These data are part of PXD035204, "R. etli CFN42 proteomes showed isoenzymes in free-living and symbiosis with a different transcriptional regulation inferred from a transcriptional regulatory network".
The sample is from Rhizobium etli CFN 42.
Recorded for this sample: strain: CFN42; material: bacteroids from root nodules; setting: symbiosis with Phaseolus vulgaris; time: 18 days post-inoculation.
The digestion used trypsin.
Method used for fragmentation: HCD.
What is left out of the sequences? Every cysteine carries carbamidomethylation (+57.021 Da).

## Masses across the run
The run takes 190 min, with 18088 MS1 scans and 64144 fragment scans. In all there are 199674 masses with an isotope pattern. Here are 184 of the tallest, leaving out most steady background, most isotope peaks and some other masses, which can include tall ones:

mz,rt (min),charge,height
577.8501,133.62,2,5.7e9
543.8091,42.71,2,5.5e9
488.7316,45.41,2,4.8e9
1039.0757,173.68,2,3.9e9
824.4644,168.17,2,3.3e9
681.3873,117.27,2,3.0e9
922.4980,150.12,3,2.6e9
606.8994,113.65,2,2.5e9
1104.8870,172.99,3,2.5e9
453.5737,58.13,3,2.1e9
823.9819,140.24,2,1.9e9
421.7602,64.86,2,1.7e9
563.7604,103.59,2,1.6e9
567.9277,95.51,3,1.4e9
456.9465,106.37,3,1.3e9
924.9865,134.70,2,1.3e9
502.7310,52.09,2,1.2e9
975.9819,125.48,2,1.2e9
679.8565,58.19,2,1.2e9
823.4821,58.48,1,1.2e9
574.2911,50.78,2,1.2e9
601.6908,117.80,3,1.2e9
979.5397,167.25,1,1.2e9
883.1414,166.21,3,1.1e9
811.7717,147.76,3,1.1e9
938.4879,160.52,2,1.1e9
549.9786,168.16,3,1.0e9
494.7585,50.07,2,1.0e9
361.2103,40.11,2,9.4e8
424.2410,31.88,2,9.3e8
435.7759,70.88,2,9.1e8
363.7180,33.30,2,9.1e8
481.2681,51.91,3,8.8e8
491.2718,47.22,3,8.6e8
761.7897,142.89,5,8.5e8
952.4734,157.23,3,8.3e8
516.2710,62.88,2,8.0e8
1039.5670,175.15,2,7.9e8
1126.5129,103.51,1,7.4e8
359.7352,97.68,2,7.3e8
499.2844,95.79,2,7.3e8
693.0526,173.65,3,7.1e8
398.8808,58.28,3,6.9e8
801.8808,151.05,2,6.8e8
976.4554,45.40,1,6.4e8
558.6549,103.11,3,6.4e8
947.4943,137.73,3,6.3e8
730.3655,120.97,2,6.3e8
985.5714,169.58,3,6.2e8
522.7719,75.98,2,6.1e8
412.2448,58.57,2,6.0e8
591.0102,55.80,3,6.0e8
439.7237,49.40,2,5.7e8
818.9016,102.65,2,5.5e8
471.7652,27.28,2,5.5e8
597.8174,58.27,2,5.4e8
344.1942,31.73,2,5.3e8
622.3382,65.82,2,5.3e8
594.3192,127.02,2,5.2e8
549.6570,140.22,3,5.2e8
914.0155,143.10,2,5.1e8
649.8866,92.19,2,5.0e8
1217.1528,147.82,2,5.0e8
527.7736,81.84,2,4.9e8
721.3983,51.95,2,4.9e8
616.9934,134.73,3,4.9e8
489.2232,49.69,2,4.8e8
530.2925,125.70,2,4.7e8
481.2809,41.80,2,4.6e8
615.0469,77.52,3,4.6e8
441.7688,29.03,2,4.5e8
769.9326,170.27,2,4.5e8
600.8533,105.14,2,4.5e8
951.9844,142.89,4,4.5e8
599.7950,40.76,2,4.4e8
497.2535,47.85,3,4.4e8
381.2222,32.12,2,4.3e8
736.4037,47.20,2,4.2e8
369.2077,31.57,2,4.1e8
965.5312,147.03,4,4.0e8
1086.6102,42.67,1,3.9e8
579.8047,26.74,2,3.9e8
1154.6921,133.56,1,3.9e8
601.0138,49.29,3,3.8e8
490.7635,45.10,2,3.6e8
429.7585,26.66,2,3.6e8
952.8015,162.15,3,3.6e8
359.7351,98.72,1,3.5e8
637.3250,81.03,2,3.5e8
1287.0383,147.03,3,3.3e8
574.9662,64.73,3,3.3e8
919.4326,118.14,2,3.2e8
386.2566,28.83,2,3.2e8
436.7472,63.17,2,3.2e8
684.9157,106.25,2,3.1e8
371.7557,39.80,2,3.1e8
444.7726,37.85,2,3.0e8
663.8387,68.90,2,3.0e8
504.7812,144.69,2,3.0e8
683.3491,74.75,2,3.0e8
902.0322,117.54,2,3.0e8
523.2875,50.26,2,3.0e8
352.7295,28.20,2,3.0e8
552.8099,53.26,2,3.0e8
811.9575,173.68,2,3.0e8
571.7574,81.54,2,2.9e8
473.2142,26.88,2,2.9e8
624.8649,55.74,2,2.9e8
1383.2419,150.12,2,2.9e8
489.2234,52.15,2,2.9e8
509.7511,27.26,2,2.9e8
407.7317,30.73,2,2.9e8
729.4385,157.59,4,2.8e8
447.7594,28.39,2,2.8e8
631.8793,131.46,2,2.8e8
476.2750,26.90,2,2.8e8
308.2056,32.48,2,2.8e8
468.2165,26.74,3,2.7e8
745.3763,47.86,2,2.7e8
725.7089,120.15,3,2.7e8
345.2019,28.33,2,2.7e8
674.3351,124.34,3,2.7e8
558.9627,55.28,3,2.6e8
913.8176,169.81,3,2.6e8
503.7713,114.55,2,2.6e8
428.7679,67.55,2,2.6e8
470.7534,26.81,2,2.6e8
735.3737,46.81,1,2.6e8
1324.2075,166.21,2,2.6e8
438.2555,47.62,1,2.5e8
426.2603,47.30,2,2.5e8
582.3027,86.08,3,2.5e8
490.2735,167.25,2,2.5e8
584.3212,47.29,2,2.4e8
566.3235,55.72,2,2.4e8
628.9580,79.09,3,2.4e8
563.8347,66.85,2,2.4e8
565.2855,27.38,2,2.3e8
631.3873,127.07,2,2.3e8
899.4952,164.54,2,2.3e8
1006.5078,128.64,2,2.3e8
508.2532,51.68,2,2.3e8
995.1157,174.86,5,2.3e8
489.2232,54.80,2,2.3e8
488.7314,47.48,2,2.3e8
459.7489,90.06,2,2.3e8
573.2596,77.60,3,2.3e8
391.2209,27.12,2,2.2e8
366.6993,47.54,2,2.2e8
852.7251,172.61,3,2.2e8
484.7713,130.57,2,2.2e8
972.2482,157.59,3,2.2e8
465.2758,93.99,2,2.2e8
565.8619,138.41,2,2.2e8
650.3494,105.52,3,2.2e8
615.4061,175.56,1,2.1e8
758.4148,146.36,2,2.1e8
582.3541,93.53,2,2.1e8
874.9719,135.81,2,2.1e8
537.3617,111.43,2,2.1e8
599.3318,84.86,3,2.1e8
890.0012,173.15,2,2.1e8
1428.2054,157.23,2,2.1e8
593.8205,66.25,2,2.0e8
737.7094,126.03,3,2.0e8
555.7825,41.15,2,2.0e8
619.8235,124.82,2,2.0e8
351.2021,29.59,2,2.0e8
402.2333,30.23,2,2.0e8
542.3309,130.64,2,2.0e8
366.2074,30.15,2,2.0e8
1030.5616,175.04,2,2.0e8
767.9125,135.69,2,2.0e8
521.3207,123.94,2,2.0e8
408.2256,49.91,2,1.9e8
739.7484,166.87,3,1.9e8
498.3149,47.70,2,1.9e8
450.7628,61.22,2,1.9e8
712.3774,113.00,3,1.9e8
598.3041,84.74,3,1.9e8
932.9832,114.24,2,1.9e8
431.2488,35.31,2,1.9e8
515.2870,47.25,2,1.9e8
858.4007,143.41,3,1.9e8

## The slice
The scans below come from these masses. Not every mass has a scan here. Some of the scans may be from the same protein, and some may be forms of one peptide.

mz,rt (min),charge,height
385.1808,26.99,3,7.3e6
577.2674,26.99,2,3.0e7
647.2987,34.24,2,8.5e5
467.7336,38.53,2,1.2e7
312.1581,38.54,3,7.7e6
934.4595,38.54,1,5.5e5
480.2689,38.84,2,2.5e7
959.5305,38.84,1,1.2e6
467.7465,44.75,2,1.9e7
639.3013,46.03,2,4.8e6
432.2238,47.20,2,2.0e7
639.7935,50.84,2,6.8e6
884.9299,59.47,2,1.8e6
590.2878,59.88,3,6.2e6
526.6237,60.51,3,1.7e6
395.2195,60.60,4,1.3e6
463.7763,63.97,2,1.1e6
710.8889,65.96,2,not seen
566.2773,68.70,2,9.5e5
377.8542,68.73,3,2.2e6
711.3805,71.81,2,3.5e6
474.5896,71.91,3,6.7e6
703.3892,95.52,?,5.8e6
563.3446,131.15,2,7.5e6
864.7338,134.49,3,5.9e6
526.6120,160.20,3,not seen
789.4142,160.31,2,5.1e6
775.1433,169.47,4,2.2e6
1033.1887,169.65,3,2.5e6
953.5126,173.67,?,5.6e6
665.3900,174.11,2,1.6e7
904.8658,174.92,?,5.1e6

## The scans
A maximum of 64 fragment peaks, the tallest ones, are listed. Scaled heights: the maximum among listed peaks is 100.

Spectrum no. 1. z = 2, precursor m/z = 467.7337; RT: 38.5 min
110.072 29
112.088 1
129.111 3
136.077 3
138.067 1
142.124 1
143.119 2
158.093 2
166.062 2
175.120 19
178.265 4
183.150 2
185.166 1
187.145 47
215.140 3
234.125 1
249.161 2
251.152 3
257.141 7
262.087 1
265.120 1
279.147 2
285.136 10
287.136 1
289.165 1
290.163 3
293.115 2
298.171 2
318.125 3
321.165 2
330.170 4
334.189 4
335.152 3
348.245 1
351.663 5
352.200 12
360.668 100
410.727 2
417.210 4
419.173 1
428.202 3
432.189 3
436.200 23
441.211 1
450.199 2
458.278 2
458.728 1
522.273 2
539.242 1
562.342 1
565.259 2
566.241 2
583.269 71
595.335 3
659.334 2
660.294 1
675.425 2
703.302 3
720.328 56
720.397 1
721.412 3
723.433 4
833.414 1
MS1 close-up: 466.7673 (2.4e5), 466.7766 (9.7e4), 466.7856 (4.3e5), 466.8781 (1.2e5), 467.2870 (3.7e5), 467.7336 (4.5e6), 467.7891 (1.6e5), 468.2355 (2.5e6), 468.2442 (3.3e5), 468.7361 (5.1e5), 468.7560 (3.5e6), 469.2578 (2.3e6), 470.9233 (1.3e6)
Ranking:
* TIHFTCR (confidence 0.99)
Assignments: 360.668 [y5++] | 583.269 [y4+] | 720.328 [y5+] | 187.145 [a2+] | 110.072 [imm. H] | 436.200 [y3+] | 175.120 [y1+] | 352.200 [b3+] | 285.136 [internal HF] | 257.141 [internal HF-CO] | 351.663 [y5-H2O++] | 334.189 [b3-H2O+] | 417.210 [y6++] | 215.140 [b2+] | 251.152 [internal IH] | 703.302 [y5-NH3+] | 318.125 [y2-NH3+] | 335.152 [y2+] | 158.093 [y1-NH3+] | 565.259 [y4-H2O+] | 566.241 [y4-NH3+] | 458.728 [p-H2O++] | 419.173 [y3-NH3+] | 262.087 [internal TC] | 112.088 [imm. R-NH3] | 833.414 [y6+]

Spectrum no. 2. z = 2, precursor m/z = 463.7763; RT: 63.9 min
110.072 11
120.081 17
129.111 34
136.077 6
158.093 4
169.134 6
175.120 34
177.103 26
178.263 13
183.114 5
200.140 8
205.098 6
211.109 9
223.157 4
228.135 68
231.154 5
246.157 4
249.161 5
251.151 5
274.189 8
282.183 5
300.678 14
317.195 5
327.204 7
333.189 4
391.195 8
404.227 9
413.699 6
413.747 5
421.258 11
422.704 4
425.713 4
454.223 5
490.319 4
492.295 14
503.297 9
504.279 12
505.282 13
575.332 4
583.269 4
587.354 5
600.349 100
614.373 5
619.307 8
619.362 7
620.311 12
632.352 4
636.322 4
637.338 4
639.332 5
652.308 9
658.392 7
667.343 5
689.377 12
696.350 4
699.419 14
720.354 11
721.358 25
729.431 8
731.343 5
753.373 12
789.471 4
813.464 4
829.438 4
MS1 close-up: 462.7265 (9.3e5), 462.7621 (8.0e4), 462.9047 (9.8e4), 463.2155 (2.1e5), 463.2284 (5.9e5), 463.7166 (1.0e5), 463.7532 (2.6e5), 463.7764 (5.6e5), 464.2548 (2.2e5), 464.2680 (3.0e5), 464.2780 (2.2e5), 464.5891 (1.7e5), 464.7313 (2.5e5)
Ranking:
* LNVPVSAAR (confidence 0.99)
Assignments: 600.349 [y6+] | 228.135 [b2+] | 175.120 [y1+] | 699.419 [y7+] | 300.678 [y6++] | 211.109 [b2-NH3+] | 503.297 [y5+] | 404.227 [y4+] | 200.140 [a2+] | 327.204 [b3+] | 317.195 [y3+] | 158.093 [y1-NH3+] | 246.157 [y2+] | 813.464 [y8+]

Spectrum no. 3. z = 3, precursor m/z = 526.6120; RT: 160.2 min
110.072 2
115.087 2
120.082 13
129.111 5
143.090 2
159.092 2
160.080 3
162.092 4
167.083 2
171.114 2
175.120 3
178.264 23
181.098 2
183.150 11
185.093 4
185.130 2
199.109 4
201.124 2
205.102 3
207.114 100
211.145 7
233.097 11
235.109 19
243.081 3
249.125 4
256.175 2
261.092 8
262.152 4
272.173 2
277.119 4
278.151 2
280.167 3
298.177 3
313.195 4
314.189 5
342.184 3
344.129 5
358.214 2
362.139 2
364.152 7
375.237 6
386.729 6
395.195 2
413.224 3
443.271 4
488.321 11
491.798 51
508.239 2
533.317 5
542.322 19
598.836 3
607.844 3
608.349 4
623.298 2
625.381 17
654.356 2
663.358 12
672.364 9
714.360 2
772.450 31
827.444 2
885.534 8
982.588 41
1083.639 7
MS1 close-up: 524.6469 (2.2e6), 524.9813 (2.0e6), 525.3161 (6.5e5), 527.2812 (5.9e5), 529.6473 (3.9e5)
Ranking:
* SFEMTPIFHLLSR (confidence 0.99)
Assignments: 207.114 [a2+] | 491.798 [y8++] | 982.588 [y8+] | 772.450 [y6+] | 235.109 [b2+] | 542.322 [y9++] | 625.381 [y5+] | 120.082 [imm. F] | 663.358 [y11-H2O++] | 183.150 [internal PI-CO] | 233.097 [internal MT] | 488.321 [y4+] | 672.364 [y11++] | 885.534 [y7+] | 261.092 [internal EM] | 1083.639 [y9+] | 211.145 [internal PI] | 364.152 [b3+] | 375.237 [y3+] | 386.729 [y6++] | 533.317 [y9-H2O++] | 344.129 [internal EMT-H2O] | 443.271 [y7++] | 199.109 [internal TP] | 313.195 [y5++] | 249.125 [internal FE-CO] | 277.119 [internal FE] | 262.152 [y2+] | 608.349 [y5-NH3+] | 175.120 [y1+] | 607.844 [y10++] | 205.102 [internal MT-CO] | 598.836 [y10-H2O++] | 243.081 [internal EM-H2O] | 201.124 [internal LS] | 171.114 [internal TP-CO] | 358.214 [y3-NH3+] | 110.072 [imm. H] | 181.098 [internal TP-H2O] | 362.139 [internal EMT]

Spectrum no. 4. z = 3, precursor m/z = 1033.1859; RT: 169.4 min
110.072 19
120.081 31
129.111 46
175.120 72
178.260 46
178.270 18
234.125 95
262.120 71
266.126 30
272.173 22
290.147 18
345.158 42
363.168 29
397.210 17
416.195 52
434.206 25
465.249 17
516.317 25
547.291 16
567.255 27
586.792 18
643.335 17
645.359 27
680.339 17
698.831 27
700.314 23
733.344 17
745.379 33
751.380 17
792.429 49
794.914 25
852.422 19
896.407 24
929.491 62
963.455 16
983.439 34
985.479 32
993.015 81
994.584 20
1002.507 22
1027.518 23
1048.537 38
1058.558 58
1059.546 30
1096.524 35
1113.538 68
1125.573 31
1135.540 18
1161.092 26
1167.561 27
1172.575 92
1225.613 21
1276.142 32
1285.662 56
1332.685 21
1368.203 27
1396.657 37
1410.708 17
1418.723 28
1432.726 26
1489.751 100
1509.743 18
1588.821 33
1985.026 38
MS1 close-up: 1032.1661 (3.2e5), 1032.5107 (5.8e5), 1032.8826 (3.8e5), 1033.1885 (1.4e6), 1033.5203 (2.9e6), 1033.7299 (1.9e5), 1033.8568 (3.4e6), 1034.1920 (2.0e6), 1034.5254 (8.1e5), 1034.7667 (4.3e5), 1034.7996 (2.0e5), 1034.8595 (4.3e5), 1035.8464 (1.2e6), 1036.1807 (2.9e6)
Ranking:
* NFTALTEAHQPGEIVGFLNEHFELIDR (confidence 0.99)
Assignments: 1489.751 [y12+] | 234.125 [a2+] | 1172.575 [y9+] | 993.015 [y17++] | 175.120 [y1+] | 262.120 [b2+] | 1113.538 [b10+] | 929.491 [y7+] | 1285.662 [y10+] | 416.195 [b4-H2O+] | 792.429 [y6+] | 345.158 [b3-H2O+] | 1985.026 [y17+] | 1048.537 [y18-NH3++] | 1396.657 [b13+] | 1588.821 [y13+] | 745.379 [y12++] | 985.479 [b9+] | 1276.142 [y22++] | 120.081 [imm. F] | 1125.573 [y19++] | 266.126 [internal HQ] | 363.168 [b3+] | 1418.723 [y25++] | 645.359 [y5+] | 698.831 [b13++] | 1368.203 [y24++] | 1432.726 [y11+] | 1161.092 [y20++] | 434.206 [b4+] | 516.317 [y4+] | 794.914 [y13++] | 1027.518 [p-NH3+++] | 1225.613 [y21++] | 1332.685 [y23++] | 110.072 [imm. H] | 290.147 [y2+] | 586.792 [y9++] | 1509.743 [b14+] | 643.335 [y10++] | 465.249 [y7++] | 397.210 [internal PGEI] | 547.291 [b5+]

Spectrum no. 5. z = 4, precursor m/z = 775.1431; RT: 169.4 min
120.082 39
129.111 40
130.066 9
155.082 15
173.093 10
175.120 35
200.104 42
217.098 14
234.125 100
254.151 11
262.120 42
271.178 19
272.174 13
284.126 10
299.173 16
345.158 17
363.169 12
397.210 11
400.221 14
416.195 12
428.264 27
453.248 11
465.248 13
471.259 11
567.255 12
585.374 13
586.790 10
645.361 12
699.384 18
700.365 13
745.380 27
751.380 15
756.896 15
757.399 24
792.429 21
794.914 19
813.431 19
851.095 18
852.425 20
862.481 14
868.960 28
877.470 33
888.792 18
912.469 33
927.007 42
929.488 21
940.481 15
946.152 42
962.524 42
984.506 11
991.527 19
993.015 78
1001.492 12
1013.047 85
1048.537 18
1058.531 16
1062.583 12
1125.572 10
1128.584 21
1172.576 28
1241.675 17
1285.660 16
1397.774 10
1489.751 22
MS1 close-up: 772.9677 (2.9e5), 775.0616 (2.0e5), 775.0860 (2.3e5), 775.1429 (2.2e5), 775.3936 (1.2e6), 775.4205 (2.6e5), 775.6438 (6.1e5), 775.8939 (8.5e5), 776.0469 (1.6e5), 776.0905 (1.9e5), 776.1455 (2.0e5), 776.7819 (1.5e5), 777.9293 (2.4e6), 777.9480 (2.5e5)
Same neutral mass as scan 4, at another charge and at about the same time. Recurring here: scan 4's y9+, y9++, y10+, y12+, y12++, y13++, y17++ and y19++.
Ranking:
* NFTALTEAHQPGEIVGFLNEHFELIDR (confidence 0.99)
Assignments: 234.125 [a2+] | 993.015 [y17++] | 262.120 [b2+] | 946.152 [y25+++] | 120.082 [imm. F] | 175.120 [y1+] | 912.469 [y24+++] | 1172.576 [y9+] | 745.380 [y12++] | 1489.751 [y12+] | 929.488 [y7+] | 792.429 [y6+] | 794.914 [y13++] | 1048.537 [y18-NH3++] | 888.792 [y23+++] | 851.095 [y22+++] | 345.158 [b3-H2O+] | 1285.660 [y10+] | 1058.531 [y8+] | 155.082 [internal PG] | 465.248 [y7++] | 363.169 [b3+] | 645.361 [y5+] | 416.195 [b4-H2O+] | 397.210 [internal PGEI] | 984.506 [y17-NH3++] | 173.093 [internal TA] | 284.126 [internal PGE] | 1125.572 [y19++] | 586.790 [y9++]
Probable second peptide in the scan: GAAVTAVQIDGVLHEFSSIPGVR/3 at m/z 775.09, with 200.104 [b3+] | 299.173 [b4+] | 400.221 [b5+] | 428.264 [y4+] | 471.259 [b6+] | 862.481 [y8+] | 991.527 [y9+] | 1128.584 [y10+] | 1241.675 [y11+]

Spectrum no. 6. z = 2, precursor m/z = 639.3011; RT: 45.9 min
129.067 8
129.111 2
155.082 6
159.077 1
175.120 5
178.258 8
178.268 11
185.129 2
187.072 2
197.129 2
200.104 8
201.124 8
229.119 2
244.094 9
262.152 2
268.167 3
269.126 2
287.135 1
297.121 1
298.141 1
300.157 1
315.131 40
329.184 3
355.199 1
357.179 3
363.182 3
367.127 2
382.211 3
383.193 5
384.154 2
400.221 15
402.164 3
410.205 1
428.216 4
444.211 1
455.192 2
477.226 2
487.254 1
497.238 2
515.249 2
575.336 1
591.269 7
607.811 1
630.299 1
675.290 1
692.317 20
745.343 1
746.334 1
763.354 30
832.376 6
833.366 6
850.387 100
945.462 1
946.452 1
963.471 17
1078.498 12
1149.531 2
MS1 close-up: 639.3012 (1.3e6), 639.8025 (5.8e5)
Ranking:
* AGADISATNNGMR (confidence 0.99)
Assignments: 850.387 [y8+] | 315.131 [b4+] | 763.354 [y7+] | 692.317 [y6+] | 963.471 [y9+] | 400.221 [a5+] | 1078.498 [y10+] | 244.094 [internal GAD] | 200.104 [b3+] | 201.124 [internal IS] | 129.067 [b2+] | 591.269 [y5+] | 832.376 [y8-H2O+] | 833.366 [y8-NH3+] | 175.120 [y1+] | 428.216 [b5+] | 357.179 [internal GADI] | 363.182 [y3+] | 477.226 [y4+] | 229.119 [internal DI] | 187.072 [internal AD] | 515.249 [b6+] | 1149.531 [y11+] | 497.238 [b6-H2O+] | 287.135 [a4+] | 159.077 [internal SA] | 297.121 [b4-H2O+] | 300.157 [internal ADI] | 746.334 [y7-NH3+] | 630.299 [p-H2O++] | 487.254 [a6+] | 946.452 [y9-NH3+] | 675.290 [y6-NH3+] | 410.205 [b5-H2O+] | 745.343 [y7-H2O+] | 945.462 [y9-H2O+]

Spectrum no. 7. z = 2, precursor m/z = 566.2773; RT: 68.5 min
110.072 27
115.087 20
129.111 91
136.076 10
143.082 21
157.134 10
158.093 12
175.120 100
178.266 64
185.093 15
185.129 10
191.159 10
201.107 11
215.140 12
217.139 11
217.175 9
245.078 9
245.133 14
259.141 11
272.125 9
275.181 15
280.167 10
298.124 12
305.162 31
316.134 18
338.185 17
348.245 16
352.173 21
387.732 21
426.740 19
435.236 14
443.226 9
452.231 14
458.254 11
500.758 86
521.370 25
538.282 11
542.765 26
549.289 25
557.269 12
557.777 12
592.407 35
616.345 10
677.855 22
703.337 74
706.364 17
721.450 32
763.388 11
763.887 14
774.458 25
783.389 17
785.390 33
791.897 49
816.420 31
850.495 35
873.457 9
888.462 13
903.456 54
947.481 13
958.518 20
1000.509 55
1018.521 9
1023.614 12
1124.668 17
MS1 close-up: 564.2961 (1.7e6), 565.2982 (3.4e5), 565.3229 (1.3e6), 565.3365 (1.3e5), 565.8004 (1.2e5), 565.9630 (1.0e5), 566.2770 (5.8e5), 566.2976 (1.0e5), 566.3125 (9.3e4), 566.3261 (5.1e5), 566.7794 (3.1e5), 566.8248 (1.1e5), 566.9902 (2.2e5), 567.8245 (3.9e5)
Ranking:
* MPSLHPMYR (confidence 0.99)
Assignments: 175.120 [y1+] | 500.758 [y8++] | 703.337 [y5+] | 1000.509 [y8+] | 903.456 [y7+] | 816.420 [y6+] | 110.072 [imm. H] | 352.173 [y5++] | 316.134 [b3+] | 338.185 [y2+] | 452.231 [y7++] | 435.236 [internal PSLH] | 557.269 [p-H2O++] | 158.093 [y1-NH3+] | 298.124 [b3-H2O+] | 201.107 [a2+] | 136.076 [imm. Y] | 443.226 [y7-H2O++]

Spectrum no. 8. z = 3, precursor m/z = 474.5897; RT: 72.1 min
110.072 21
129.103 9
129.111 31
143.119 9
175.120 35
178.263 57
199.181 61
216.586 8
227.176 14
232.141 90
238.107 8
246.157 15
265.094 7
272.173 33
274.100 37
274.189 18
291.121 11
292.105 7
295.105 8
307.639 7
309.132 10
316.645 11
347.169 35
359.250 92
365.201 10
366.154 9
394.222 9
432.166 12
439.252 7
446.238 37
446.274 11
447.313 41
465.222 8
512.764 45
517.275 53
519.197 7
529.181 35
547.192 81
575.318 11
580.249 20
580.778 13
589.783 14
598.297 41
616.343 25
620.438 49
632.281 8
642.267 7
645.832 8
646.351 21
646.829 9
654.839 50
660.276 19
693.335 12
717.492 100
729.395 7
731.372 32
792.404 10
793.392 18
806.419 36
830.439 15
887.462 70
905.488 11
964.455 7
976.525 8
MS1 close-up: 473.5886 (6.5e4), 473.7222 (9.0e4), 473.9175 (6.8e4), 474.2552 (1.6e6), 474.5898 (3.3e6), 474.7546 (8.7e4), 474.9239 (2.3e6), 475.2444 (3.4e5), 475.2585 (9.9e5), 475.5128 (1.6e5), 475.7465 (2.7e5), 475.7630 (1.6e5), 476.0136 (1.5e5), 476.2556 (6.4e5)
Ranking:
* ILGNHGVDVAVN[Deamidated]GR (confidence 0.99)
Assignments: 232.141 [y2+] | 887.462 [y9+] | 199.181 [a2+] | 517.275 [y5+] | 654.839 [y13++] | 512.764 [y10++] | 598.297 [y12++] | 446.238 [y4+] | 806.419 [b8+] | 347.169 [y3+] | 175.120 [y1+] | 731.372 [y7+] | 616.343 [y6+] | 110.072 [imm. H] | 830.439 [y8+] | 227.176 [b2+] | 589.783 [y12-NH3++] | 905.488 [b9+] | 309.132 [internal GNH] | 366.154 [internal GNHG] | 645.832 [y13-H2O++] | 976.525 [b10+]

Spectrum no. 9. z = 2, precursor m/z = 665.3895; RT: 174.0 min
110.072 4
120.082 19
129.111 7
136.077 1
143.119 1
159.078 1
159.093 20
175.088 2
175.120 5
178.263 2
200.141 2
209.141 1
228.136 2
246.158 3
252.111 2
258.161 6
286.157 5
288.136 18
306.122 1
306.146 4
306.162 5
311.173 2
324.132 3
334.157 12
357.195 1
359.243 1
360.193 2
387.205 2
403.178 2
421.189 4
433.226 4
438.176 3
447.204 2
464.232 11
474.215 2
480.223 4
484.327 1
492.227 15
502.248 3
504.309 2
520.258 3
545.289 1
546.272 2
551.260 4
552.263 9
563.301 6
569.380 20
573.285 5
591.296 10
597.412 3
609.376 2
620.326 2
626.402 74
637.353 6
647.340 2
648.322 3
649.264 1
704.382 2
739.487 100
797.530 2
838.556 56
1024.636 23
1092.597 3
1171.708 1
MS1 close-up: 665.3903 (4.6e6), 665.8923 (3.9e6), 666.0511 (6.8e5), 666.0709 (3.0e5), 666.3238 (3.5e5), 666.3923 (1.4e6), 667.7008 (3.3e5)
Ranking:
* ASFWVIGPLLAR (confidence 0.99)
Assignments: 739.487 [y7+] | 626.402 [y6+] | 838.556 [y8+] | 1024.636 [y9+] | 569.380 [y5+] | 159.093 [imm. W] | 120.082 [imm. F] | 288.136 [b3-H2O+] | 492.227 [b4+] | 334.157 [internal FW] | 464.232 [a4+] | 591.296 [b5+] | 258.161 [internal WV-CO] | 563.301 [a5+] | 286.157 [internal WV] | 306.162 [internal FW-CO] | 175.120 [y1+] | 573.285 [b5-H2O+] | 433.226 [internal FWV] | 421.189 [internal SFW] | 306.146 [b3+] | 520.258 [internal SFWV] | 246.158 [y2+] | 403.178 [internal SFW-H2O] | 704.382 [b6+] | 504.309 [y9-NH3++] | 609.376 [y6-NH3+] | 474.215 [b4-H2O+] | 1171.708 [y10+] | 159.078 [b2+] | 359.243 [y3+]

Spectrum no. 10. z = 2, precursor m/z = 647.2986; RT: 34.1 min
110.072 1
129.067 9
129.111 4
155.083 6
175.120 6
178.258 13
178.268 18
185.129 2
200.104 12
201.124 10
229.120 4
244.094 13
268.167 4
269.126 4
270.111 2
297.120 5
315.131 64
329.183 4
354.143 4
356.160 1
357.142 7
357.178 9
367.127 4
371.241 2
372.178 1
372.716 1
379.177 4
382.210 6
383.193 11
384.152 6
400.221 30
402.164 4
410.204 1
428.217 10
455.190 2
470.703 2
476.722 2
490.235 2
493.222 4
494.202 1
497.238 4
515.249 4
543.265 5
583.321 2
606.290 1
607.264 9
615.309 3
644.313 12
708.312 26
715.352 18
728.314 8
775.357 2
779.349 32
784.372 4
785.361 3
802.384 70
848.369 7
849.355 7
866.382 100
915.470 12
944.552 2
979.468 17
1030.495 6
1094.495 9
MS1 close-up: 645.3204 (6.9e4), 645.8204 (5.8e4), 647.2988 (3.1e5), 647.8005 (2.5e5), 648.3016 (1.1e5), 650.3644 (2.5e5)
Relative to scan 6, the neutral mass is about 15.99 Da heavier. Shared peaks include scan 6's b2+, b3+, b4+, b5+, b6+ and y1+. Shifted by that mass: that scan's y3+ to 379.177, y4+ to 493.222, y5+ to 607.264, y6+ to 708.312, y7+ to 779.349.
Ranking:
* AGADISATNNGM[Oxidation]R (confidence 0.99)
Assignments: 866.382 [y8+] | 802.384 [y8-CH4SO+] | 315.131 [b4+] | 779.349 [y7+] | 400.221 [a5+] | 708.312 [y6+] | 715.352 [y7-CH4SO+] | 979.468 [y9+] | 244.094 [internal GAD] | 200.104 [b3+] | 915.470 [y9-CH4SO+] | 644.313 [y6-CH4SO+] | 201.124 [internal IS] | 428.217 [b5+] | 129.067 [b2+] | 1094.495 [y10+] | 607.264 [y5+] | 357.178 [internal GADI] | 848.369 [y8-H2O+] | 849.355 [y8-NH3+] | 175.120 [y1+] | 1030.495 [y10-CH4SO+] | 543.265 [y5-CH4SO+] | 297.120 [b4-H2O+] | 493.222 [y4+] | 515.249 [b6+] | 229.120 [internal DI] | 497.238 [b6-H2O+] | 379.177 [y3+] | 490.235 [y9++] | 410.204 [b5-H2O+]

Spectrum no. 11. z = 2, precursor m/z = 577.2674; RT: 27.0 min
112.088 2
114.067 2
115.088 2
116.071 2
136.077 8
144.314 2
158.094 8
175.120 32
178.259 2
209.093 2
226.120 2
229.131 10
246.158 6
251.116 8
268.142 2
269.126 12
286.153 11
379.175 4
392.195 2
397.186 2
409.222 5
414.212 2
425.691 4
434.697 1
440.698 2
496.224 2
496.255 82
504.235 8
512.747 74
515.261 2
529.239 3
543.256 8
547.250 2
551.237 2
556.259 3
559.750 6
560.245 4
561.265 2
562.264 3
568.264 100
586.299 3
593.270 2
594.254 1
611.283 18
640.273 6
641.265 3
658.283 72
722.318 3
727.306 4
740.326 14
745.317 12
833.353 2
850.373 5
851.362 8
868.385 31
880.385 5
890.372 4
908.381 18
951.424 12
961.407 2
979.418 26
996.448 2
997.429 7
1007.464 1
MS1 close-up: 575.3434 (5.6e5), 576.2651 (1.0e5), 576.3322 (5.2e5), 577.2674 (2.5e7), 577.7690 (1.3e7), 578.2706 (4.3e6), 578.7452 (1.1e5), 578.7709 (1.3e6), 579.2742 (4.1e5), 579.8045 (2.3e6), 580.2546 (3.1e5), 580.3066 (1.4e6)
Ranking:
* ERQEDSYAR (confidence 0.99)
Assignments: 568.264 [p-H2O++] | 496.255 [y4+] | 512.747 [y8++] | 658.283 [b5+] | 175.120 [y1+] | 868.385 [y7+] | 979.418 [b8+] | 908.381 [b7+] | 611.283 [y5+] | 740.326 [y6+] | 269.126 [b2-NH3+] | 745.317 [b6+] | 951.424 [a8+] | 286.153 [b2+] | 229.131 [y2-NH3+] | 504.235 [y8-NH3++] | 851.362 [y7-NH3+] | 543.256 [b4+] | 136.077 [imm. Y] | 158.094 [y1-NH3+] | 246.158 [y2+] | 640.273 [b5-H2O+] | 880.385 [a7+] | 850.373 [y7-H2O+] | 409.222 [y3+] | 890.372 [b7-H2O+] | 727.306 [b6-H2O+] | 425.691 [y7-H2O++] | 529.239 [internal RQED] | 722.318 [y6-H2O+] | 961.407 [b8-H2O+] | 268.142 [b2-H2O+] | 414.212 [b3+] | 112.088 [imm. R-NH3] | 515.261 [a4+] | 397.186 [b3-NH3+] | 392.195 [y3-NH3+] | 593.270 [y5-H2O+] | 434.697 [y7++] | 594.254 [y5-NH3+] | 1007.464 [y8-NH3+]

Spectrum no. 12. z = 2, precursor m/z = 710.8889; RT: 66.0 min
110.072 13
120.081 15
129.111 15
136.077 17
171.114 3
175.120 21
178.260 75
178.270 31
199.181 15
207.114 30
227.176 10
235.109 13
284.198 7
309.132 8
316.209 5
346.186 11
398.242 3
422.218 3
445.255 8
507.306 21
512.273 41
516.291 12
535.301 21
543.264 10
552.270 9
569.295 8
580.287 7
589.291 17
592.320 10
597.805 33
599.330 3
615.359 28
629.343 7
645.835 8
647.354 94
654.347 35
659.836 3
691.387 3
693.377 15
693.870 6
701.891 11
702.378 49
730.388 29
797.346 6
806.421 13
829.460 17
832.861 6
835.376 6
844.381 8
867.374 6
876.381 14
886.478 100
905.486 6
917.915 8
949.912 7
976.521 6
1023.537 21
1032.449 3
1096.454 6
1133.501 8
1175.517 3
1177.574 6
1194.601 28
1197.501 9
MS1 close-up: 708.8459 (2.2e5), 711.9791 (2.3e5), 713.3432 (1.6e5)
Relative to scan 8, this peptide measures about 0.98 Da lighter. The peaks in common include that scan's b2+, b8+, b9+, b10+ and y1+. Moved by the same mass: scan 8's y3+ to 346.186, y4+ to 445.255, y5+ to 516.291, y6+ to 615.359, y7+ to 730.388.
Ranking:
* ILGNHGVDVAVNGR (confidence 0.99)
Assignments: 886.478 [y9+] | 702.378 [p-NH3++] | 512.273 [y10++] | 654.347 [y13++] | 597.805 [y12++] | 730.388 [y7+] | 1194.601 [y12+] | 615.359 [y6+] | 507.306 [a5+] | 175.120 [y1+] | 535.301 [b5+] | 1023.537 [y10+] | 589.291 [y12-NH3++] | 829.460 [y8+] | 199.181 [a2+] | 110.072 [imm. H] | 806.421 [b8+] | 516.291 [y5+] | 346.186 [y3+] | 701.891 [p-H2O++] | 592.320 [b6+] | 227.176 [b2+] | 445.255 [y4+] | 309.132 [internal GNH] | 645.835 [y13-NH3++] | 569.295 [y11++] | 284.198 [b3+] | 1177.574 [y12-NH3+] | 976.521 [b10+] | 905.486 [b9+] | 422.218 [internal LGNH] | 691.387 [b7+] | 171.114 [internal LG] | 398.242 [b4+]

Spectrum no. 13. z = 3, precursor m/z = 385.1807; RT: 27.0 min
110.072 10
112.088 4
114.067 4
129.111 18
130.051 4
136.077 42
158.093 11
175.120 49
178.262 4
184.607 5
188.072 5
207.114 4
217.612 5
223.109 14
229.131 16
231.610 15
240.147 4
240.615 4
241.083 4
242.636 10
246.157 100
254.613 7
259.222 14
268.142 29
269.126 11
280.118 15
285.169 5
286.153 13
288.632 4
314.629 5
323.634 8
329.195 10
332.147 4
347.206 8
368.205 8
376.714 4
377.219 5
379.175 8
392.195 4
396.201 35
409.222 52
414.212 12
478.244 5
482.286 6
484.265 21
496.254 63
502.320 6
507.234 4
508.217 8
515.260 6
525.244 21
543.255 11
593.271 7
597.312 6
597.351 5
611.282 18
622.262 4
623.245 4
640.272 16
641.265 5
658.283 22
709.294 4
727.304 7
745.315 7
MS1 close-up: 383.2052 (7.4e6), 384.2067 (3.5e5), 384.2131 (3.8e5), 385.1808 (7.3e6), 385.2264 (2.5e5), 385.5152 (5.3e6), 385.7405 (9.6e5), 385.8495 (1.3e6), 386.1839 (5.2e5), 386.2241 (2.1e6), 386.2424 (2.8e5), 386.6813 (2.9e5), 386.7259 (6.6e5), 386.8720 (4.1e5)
Same neutral mass as scan 11, in a different charge state and at about the same time. The peaks in common include that scan's b4+, b5+, b6+, y1+, y2+, y3+, y4+ and y5+.
Ranking:
* ERQEDSYAR (confidence 0.99)
Assignments: 246.157 [y2+] | 496.254 [y4+] | 409.222 [y3+] | 175.120 [y1+] | 136.077 [imm. Y] | 396.201 [b3-H2O+] | 268.142 [b2-H2O+] | 658.283 [b5+] | 525.244 [b4-H2O+] | 611.282 [y5+] | 229.131 [y2-NH3+] | 640.272 [b5-H2O+] | 286.153 [b2+] | 414.212 [b3+] | 543.255 [b4+] | 158.093 [y1-NH3+] | 269.126 [b2-NH3+] | 379.175 [p-H2O+++] | 727.304 [b6-H2O+] | 745.315 [b6+] | 593.271 [y5-H2O+] | 515.260 [a4+] | 285.169 [internal RQ] | 478.244 [y4-H2O+] | 392.195 [y3-NH3+] | 112.088 [imm. R-NH3]

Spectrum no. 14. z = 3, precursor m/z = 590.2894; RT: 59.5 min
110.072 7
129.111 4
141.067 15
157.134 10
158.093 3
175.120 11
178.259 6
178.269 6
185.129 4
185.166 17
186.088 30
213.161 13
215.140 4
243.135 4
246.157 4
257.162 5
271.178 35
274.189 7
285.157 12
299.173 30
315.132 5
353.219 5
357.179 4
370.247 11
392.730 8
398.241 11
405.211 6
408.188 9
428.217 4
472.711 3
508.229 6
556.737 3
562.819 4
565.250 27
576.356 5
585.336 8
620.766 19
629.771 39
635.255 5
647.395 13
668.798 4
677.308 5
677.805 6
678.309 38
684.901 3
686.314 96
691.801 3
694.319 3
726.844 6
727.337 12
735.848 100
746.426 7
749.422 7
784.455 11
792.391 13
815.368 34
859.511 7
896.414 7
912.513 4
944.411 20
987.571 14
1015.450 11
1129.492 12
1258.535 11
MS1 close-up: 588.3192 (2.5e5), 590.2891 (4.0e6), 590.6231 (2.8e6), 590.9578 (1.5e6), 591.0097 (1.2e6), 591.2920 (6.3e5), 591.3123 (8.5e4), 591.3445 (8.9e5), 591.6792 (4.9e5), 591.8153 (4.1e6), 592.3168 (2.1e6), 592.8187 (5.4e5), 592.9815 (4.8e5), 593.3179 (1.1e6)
Ranking:
* GGAIVLENAEHGSETER (confidence 0.99)
Assignments: 735.848 [y13++] | 686.314 [y12++] | 629.771 [y11++] | 678.309 [y6+] | 271.178 [a4+] | 815.368 [y7+] | 299.173 [b4+] | 186.088 [b3+] | 565.250 [y10++] | 944.411 [y8+] | 620.766 [y11-H2O++] | 185.166 [internal IV-CO] | 792.391 [y14++] | 213.161 [internal IV] | 1129.492 [y10+] | 727.337 [y13-NH3++] | 398.241 [b5+] | 370.247 [a5+] | 175.120 [y1+] | 1015.450 [y9+] | 1258.535 [y11+] | 157.134 [internal AI-CO] | 408.188 [y7++] | 110.072 [imm. H] | 405.211 [y3+] | 677.805 [y12-NH3++] | 508.229 [y9++] | 726.844 [y13-H2O++] | 315.132 [internal ENA] | 677.308 [y12-H2O++] | 357.179 [internal LEN] | 243.135 [internal LE] | 185.129 [internal AI] | 215.140 [internal LE-CO] | 428.217 [internal LENA] | 556.737 [y10-NH3++] | 472.711 [y8++] | 158.093 [a3+]

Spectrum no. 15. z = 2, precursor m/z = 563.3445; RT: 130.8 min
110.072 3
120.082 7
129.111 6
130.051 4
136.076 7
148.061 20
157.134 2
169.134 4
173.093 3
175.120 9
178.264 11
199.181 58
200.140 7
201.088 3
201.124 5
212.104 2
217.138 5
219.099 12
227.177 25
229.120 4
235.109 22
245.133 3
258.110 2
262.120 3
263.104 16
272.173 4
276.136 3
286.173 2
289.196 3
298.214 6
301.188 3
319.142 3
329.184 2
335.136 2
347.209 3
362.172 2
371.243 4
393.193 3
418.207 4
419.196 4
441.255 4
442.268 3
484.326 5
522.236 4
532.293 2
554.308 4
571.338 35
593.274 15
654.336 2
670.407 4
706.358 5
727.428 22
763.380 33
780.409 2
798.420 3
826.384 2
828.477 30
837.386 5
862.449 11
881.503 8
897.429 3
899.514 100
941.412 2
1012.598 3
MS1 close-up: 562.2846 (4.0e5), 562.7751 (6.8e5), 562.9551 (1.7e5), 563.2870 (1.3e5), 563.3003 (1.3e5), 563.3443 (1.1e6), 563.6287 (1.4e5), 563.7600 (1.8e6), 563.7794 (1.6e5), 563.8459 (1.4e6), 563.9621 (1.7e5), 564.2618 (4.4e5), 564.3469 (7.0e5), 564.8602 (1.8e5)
Ranking:
* LIATGVPIWR (confidence 0.99)
Assignments: 899.514 [y8+] | 199.181 [a2+] | 571.338 [y4+] | 828.477 [y7+] | 227.177 [b2+] | 727.428 [y6+] | 175.120 [y1+] | 881.503 [y8-H2O+] | 298.214 [b3+] | 441.255 [y8-H2O++] | 554.308 [y4-NH3+] | 670.407 [y5+] | 1012.598 [y9+] | 173.093 [internal AT] | 329.184 [internal ATGV]

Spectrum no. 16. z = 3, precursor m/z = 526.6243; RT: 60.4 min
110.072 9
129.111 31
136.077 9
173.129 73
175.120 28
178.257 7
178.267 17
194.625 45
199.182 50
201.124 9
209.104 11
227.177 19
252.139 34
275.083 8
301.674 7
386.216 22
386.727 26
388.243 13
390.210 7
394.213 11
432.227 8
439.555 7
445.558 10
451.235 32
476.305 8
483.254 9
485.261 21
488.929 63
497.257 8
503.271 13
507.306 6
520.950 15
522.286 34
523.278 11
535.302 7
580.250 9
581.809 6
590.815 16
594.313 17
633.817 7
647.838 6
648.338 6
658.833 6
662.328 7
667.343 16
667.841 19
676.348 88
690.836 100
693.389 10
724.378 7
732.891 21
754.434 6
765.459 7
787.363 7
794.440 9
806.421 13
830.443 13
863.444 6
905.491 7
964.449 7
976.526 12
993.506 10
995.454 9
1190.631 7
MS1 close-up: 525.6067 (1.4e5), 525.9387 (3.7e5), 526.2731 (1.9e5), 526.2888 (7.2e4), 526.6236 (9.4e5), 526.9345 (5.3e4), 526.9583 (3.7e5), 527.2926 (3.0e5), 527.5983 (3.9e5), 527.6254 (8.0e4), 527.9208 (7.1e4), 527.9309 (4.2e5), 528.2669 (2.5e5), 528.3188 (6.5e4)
Relative to scan 8, this peptide measures about 156.10 Da heavier. Recurring here: scan 8's b2+, b8+, b9+, b10+ and y1+. Shifted by that mass, divided by the ion's charge: scan 8's y2+ to 388.243 (y3+ here), y3+ to 503.271 (y4+ here), y10++ to 590.815 (y11++ here), y12++ to 676.348 (y13++ here), y13++ to 732.891 (y14++ here).
Ranking:
* ILGNHGVDVAVN[Deamidated]GRR (confidence 0.99)
Assignments: 676.348 [y13++] | 488.929 [y14+++] | 199.182 [a2+] | 194.625 [y3++] | 522.286 [y10++] | 252.139 [y4++] | 451.235 [y13+++] | 175.120 [y1+] | 386.727 [y7++] | 485.261 [y9-NH3++] | 732.891 [y14++] | 667.841 [y13-NH3++] | 227.177 [b2+] | 667.343 [y13-H2O++] | 590.815 [y11++] | 520.950 [p-NH3+++] | 806.421 [b8+] | 388.243 [y3+] | 503.271 [y4+] | 976.526 [b10+] | 110.072 [imm. H] | 432.227 [y12+++] | 724.378 [y14-NH3++] | 301.674 [y5++] | 1190.631 [b12+] | 905.491 [b9+] | 535.302 [b5+] | 648.338 [y12++ isotope] | 647.838 [y12++] | 507.306 [a5+] | 581.809 [y11-H2O++]

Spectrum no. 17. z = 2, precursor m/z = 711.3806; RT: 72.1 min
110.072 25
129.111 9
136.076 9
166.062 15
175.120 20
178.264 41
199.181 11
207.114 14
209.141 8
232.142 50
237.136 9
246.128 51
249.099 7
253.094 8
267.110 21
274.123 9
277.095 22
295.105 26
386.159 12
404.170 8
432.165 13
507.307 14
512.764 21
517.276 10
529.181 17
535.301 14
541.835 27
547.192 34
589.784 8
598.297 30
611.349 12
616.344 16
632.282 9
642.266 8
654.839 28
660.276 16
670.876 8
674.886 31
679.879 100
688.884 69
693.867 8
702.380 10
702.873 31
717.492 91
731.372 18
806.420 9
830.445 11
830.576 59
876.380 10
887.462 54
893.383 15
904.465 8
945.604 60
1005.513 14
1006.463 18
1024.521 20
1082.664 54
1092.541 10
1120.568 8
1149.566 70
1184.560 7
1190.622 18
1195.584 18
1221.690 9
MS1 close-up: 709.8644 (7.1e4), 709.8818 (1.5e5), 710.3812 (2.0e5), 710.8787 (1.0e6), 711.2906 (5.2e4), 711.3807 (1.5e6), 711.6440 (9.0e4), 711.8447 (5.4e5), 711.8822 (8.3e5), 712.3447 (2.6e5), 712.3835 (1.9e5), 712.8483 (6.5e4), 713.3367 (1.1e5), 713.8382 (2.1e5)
The same neutral mass as scan 8, in a different charge state and at about the same time. Shared peaks include that scan's y5+, y6+, y7+, y8+, y9+, y10++, y12++ and y13++.
Ranking:
* ILGNHGVDVAVN[Deamidated]GR (confidence 0.99)
Assignments: 887.462 [y9+] | 232.142 [y2+] | 702.873 [p-NH3++] | 598.297 [y12++] | 654.839 [y13++] | 110.072 [imm. H] | 512.764 [y10++] | 175.120 [y1+] | 1024.521 [y10+] | 731.372 [y7+] | 1195.584 [y12+] | 1190.622 [b12+] | 616.344 [y6+] | 535.301 [b5+] | 507.307 [a5+] | 830.445 [y8+] | 199.181 [a2+] | 702.380 [p-H2O++] | 517.276 [y5+] | 806.420 [b8+] | 589.784 [y12-NH3++]

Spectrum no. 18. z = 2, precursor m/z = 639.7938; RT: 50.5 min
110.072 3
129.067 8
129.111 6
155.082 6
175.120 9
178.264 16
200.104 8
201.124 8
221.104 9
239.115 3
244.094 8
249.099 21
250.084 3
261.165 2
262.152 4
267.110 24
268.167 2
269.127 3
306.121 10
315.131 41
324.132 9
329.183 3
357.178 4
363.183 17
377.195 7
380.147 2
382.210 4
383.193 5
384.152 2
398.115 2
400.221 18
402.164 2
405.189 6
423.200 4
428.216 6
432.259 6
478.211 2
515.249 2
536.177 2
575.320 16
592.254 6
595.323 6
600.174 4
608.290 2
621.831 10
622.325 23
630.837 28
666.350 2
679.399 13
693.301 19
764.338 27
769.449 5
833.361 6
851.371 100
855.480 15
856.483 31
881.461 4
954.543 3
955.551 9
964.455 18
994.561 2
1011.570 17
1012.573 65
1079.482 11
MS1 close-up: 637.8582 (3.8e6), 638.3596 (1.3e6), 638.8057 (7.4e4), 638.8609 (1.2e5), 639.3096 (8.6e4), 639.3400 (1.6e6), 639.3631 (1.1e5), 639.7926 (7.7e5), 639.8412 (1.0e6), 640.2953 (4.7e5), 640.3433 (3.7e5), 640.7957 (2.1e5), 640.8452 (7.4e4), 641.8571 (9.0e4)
Relative to scan 6, this peptide measures about 0.99 Da heavier. The peaks in common include that scan's b2+, b3+, b4+, b5+, b6+, y1+ and y3+. Moved by the same mass: scan 6's y4+ to 478.211, y5+ to 592.254, y6+ to 693.301, y7+ to 764.338, y8+ to 851.371.
Ranking:
* AGADISATNN[Deamidated]GMR (confidence 0.99)
Assignments: 851.371 [y8+] | 315.131 [b4+] | 764.338 [y7+] | 693.301 [y6+] | 400.221 [a5+] | 964.455 [y9+] | 363.183 [y3+] | 1079.482 [y10+] | 175.120 [y1+] | 200.104 [b3+] | 129.067 [b2+] | 244.094 [internal GAD] | 833.361 [y8-H2O+] | 592.254 [y5+] | 428.216 [b5+] | 357.178 [internal GADI] | 515.249 [b6+] | 478.211 [y4+] | 402.164 [internal ATNN[Deamidated]]

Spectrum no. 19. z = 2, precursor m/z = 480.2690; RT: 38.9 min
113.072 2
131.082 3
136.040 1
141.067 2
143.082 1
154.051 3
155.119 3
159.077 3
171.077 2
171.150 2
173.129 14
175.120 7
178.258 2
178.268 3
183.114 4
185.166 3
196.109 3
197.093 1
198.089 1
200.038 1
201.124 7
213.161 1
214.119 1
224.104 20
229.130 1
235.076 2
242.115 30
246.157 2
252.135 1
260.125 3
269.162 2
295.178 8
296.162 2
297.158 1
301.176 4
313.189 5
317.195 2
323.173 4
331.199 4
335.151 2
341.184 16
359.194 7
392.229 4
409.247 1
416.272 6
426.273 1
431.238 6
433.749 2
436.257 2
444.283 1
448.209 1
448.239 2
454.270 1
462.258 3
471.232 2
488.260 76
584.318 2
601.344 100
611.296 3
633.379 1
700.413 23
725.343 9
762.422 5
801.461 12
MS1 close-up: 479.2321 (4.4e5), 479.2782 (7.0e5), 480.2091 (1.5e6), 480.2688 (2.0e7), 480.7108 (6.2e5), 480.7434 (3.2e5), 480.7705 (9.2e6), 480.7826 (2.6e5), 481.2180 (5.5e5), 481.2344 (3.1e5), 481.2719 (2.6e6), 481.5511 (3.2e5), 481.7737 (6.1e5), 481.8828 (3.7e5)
Ranking:
* GTTVIGNAAR (confidence 0.99)
Assignments: 601.344 [y6+] | 488.260 [y5+] | 242.115 [b3-H2O+] | 700.413 [y7+] | 341.184 [b4-H2O+] | 173.129 [internal TV-CO] | 801.461 [y8+] | 359.194 [b4+] | 175.120 [y1+] | 201.124 [internal TV] | 431.238 [y4+] | 392.229 [y8-H2O++] | 331.199 [a4+] | 183.114 [internal TV-H2O] | 301.176 [y6++] | 260.125 [b3+] | 131.082 [a2+] | 159.077 [b2+] | 185.166 [internal VI-CO] | 584.318 [y6-NH3+] | 471.232 [y5-NH3+] | 246.157 [y2+] | 141.067 [b2-H2O+] | 317.195 [y3+] | 454.270 [b5-H2O+] | 229.130 [y2-NH3+] | 143.082 [internal AA] | 213.161 [internal VI]

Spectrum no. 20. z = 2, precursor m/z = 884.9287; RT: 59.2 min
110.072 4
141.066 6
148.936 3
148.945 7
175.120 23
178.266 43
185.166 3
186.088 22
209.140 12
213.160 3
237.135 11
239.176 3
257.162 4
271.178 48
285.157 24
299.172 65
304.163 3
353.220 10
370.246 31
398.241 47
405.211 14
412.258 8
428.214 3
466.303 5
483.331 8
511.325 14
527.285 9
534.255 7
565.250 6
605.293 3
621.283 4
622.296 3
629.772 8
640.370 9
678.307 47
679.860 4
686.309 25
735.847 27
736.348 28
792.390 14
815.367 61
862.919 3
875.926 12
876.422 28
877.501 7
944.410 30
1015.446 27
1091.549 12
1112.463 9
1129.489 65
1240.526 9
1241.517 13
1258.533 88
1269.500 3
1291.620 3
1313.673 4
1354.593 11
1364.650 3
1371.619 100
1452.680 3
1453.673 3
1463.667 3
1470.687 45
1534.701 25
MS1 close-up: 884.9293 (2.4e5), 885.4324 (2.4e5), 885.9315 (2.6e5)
Same neutral mass as scan 14, in a different charge state and at about the same time. The peaks in common include that scan's y9+, y10+, y10++, y11+, y11++, y12++, y13++ and y14++.
Ranking:
* GGAIVLENAEHGSETER (confidence 0.99)
Assignments: 1371.619 [y12+] | 1258.533 [y11+] | 299.172 [b4+] | 1129.489 [y10+] | 815.367 [y7+] | 271.178 [a4+] | 398.241 [b5+] | 678.307 [y6+] | 1470.687 [y13+] | 370.246 [a5+] | 944.410 [y8+] | 876.422 [p-NH3++] | 736.348 [y13++ isotope] | 1015.446 [y9+] | 735.847 [y13++] | 686.309 [y12++] | 175.120 [y1+] | 186.088 [b3+] | 511.325 [b6+] | 792.390 [y14++] | 405.211 [y3+] | 1241.517 [y11-NH3+] | 875.926 [p-H2O++] | 1091.549 [b11+] | 1354.593 [y12-NH3+] | 640.370 [b7+] | 1112.463 [y10-NH3+] | 1240.526 [y11-H2O+] | 483.331 [a6+] | 629.772 [y11++] | 534.255 [y4+] | 565.250 [y10++] | 621.283 [y5+] | 110.072 [imm. H] | 213.160 [internal IV] | 1364.650 [b14+] | 1453.673 [y13-NH3+] | 428.214 [internal LENA] | 185.166 [internal IV-CO] | 304.163 [y2+] | 1452.680 [y13-H2O+]

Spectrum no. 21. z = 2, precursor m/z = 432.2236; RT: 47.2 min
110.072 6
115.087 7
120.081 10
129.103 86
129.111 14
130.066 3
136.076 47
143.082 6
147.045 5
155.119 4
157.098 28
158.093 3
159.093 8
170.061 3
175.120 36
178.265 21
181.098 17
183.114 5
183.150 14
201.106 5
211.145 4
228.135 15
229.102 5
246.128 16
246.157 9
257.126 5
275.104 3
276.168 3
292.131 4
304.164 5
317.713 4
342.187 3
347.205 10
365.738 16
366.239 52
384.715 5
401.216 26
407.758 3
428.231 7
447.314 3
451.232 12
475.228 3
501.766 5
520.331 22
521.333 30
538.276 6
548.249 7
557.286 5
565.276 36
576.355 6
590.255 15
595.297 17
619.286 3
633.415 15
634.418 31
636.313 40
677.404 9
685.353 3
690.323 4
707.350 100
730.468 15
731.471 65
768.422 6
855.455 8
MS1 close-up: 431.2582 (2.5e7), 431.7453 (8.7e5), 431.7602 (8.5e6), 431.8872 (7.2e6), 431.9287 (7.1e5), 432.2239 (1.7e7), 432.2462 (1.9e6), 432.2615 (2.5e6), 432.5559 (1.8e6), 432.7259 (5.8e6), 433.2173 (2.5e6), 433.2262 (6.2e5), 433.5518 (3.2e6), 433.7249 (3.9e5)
Ranking:
* GVAANFER (confidence 0.99)
Assignments: 707.350 [y6+] | 129.103 [a2+] | 636.313 [y5+] | 175.120 [y1+] | 565.276 [y4+] | 157.098 [b2+] | 228.135 [b3+] | 451.232 [y3+] | 120.081 [imm. F] | 548.249 [y4-NH3+] | 304.164 [y2+] | 257.126 [internal AAN] | 690.323 [y6-NH3+] | 619.286 [y5-NH3+] | 158.093 [y1-NH3+]

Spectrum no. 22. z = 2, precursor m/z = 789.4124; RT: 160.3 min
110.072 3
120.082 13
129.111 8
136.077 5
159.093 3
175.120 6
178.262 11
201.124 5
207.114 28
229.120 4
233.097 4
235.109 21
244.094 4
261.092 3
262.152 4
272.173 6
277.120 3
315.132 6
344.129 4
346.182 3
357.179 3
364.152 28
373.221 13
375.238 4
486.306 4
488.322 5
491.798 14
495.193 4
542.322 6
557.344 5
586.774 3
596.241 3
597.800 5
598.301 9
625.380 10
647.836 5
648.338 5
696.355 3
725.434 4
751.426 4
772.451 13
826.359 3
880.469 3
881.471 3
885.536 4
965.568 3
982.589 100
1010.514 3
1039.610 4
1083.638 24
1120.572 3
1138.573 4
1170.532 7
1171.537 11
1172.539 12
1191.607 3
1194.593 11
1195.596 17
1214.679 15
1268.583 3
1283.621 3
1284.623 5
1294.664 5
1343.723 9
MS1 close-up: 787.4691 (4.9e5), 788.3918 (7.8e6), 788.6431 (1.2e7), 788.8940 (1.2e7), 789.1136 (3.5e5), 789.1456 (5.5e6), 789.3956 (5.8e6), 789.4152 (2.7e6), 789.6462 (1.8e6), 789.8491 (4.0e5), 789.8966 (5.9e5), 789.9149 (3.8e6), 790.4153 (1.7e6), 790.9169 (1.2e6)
Same neutral mass as scan 3, at another charge and at about the same time. Recurring here: that scan's y4+, y5+, y6+, y7+, y8+, y8++, y9+ and y9++.
Ranking:
* SFEMTPIFHLLSR (confidence 0.99)
Assignments: 982.589 [y8+] | 207.114 [a2+] | 364.152 [b3+] | 1083.638 [y9+] | 235.109 [b2+] | 1214.679 [y10+] | 491.798 [y8++] | 772.451 [y6+] | 120.082 [imm. F] | 625.380 [y5+] | 1343.723 [y11+] | 175.120 [y1+] | 542.322 [y9++] | 201.124 [internal LS] | 488.322 [y4+] | 885.536 [y7+] | 233.097 [internal MT] | 495.193 [b4+] | 375.238 [y3+] | 262.152 [y2+] | 596.241 [b5+] | 261.092 [internal EM] | 277.120 [internal FE] | 965.568 [y8-NH3+] | 110.072 [imm. H]

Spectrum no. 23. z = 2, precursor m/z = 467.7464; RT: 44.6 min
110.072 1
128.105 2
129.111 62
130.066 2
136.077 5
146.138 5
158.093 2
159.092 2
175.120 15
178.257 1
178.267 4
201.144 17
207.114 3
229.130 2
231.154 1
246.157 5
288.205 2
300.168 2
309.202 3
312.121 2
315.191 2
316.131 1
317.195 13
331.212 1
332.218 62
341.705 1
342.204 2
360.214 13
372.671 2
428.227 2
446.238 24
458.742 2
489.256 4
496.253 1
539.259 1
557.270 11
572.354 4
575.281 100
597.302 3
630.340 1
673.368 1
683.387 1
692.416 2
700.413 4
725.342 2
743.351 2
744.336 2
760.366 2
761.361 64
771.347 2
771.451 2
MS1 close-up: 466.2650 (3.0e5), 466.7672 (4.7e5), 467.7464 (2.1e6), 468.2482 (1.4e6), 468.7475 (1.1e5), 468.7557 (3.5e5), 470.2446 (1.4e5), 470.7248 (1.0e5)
Ranking:
* AGGFREAAR (confidence 0.75)
* anything else (confidence 0.25)
Assignments: 446.238 [y4+] | 175.120 [y1+] | 317.195 [y3+] | 246.157 [y2+] | 489.256 [b5+] | 458.742 [p-H2O++] | 158.093 [a3+] | 229.130 [y2-NH3+] | 300.168 [y3-NH3+] | 428.227 [y4-H2O+] | 743.351 [b8-NH3+]

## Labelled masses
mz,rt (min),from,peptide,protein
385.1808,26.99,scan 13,ERQEDSYAR,murA
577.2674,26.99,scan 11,ERQEDSYAR,murA
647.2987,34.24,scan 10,AGADISATNNGM[Oxidation]R,murA
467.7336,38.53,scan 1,TIHFTCR,murA
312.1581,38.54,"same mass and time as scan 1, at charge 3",TIHFTCR,murA
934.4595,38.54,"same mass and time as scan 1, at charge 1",TIHFTCR,murA
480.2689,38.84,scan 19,GTTVIGNAAR,murA
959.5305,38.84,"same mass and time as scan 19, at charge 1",GTTVIGNAAR,murA
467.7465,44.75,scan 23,AGGFREAAR (uncertain),"HTH-type transcriptional regulator TtuA (Q2K1Q1), if the peptide is right"
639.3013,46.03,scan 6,AGADISATNNGMR,murA
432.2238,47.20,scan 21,GVAANFER,Probable adenylate cyclase protein (Q2K7B6)
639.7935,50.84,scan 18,AGADISATNN[Deamidated]GMR,murA
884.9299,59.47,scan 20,GGAIVLENAEHGSETER,Probable adenylate cyclase protein (Q2K7B6)
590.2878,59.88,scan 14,GGAIVLENAEHGSETER,Probable adenylate cyclase protein (Q2K7B6)
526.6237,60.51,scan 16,ILGNHGVDVAVN[Deamidated]GRR,murA
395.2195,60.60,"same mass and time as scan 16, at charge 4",ILGNHGVDVAVN[Deamidated]GRR,murA
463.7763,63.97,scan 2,LNVPVSAAR,HTH-type transcriptional regulator TtuA (Q2K1Q1)
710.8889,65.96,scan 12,ILGNHGVDVAVNGR,murA
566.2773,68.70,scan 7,MPSLHPMYR,Probable adenylate cyclase protein (Q2K7B6)
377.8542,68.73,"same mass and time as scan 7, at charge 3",MPSLHPMYR,Probable adenylate cyclase protein (Q2K7B6)
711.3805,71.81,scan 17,ILGNHGVDVAVN[Deamidated]GR,murA
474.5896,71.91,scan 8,ILGNHGVDVAVN[Deamidated]GR,murA
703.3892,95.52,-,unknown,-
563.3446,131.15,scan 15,LIATGVPIWR,Probable adenylate cyclase protein (Q2K7B6)
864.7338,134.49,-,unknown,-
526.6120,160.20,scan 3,SFEMTPIFHLLSR,Probable adenylate cyclase protein (Q2K7B6)
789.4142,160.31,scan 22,SFEMTPIFHLLSR,Probable adenylate cyclase protein (Q2K7B6)
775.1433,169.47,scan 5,NFTALTEAHQPGEIVGFLNEHFELIDR,Probable adenylate cyclase protein (Q2K7B6)
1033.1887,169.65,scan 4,NFTALTEAHQPGEIVGFLNEHFELIDR,Probable adenylate cyclase protein (Q2K7B6)
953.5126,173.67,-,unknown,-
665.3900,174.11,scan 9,ASFWVIGPLLAR,murA
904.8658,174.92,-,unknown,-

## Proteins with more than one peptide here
- Scans 1, 6, 8, 9, 10, 11, 12, 13, 16, 17, 18 and 19: 7 peptides of UDP-N-acetylglucosamine 1-carboxyvinyltransferase (murA, Q2KCP0). These scans cover residues 56-86, 103-114, 190-199 and 281-293 of its 430 residues.
- Scans 3, 4, 5, 7, 14, 15, 20, 21 and 22: 6 peptides of Probable adenylate cyclase protein (RHE_CH02493, Q2K7B6). These scans cover residues 46-55, 60-106 and 233-259 of its 407 residues.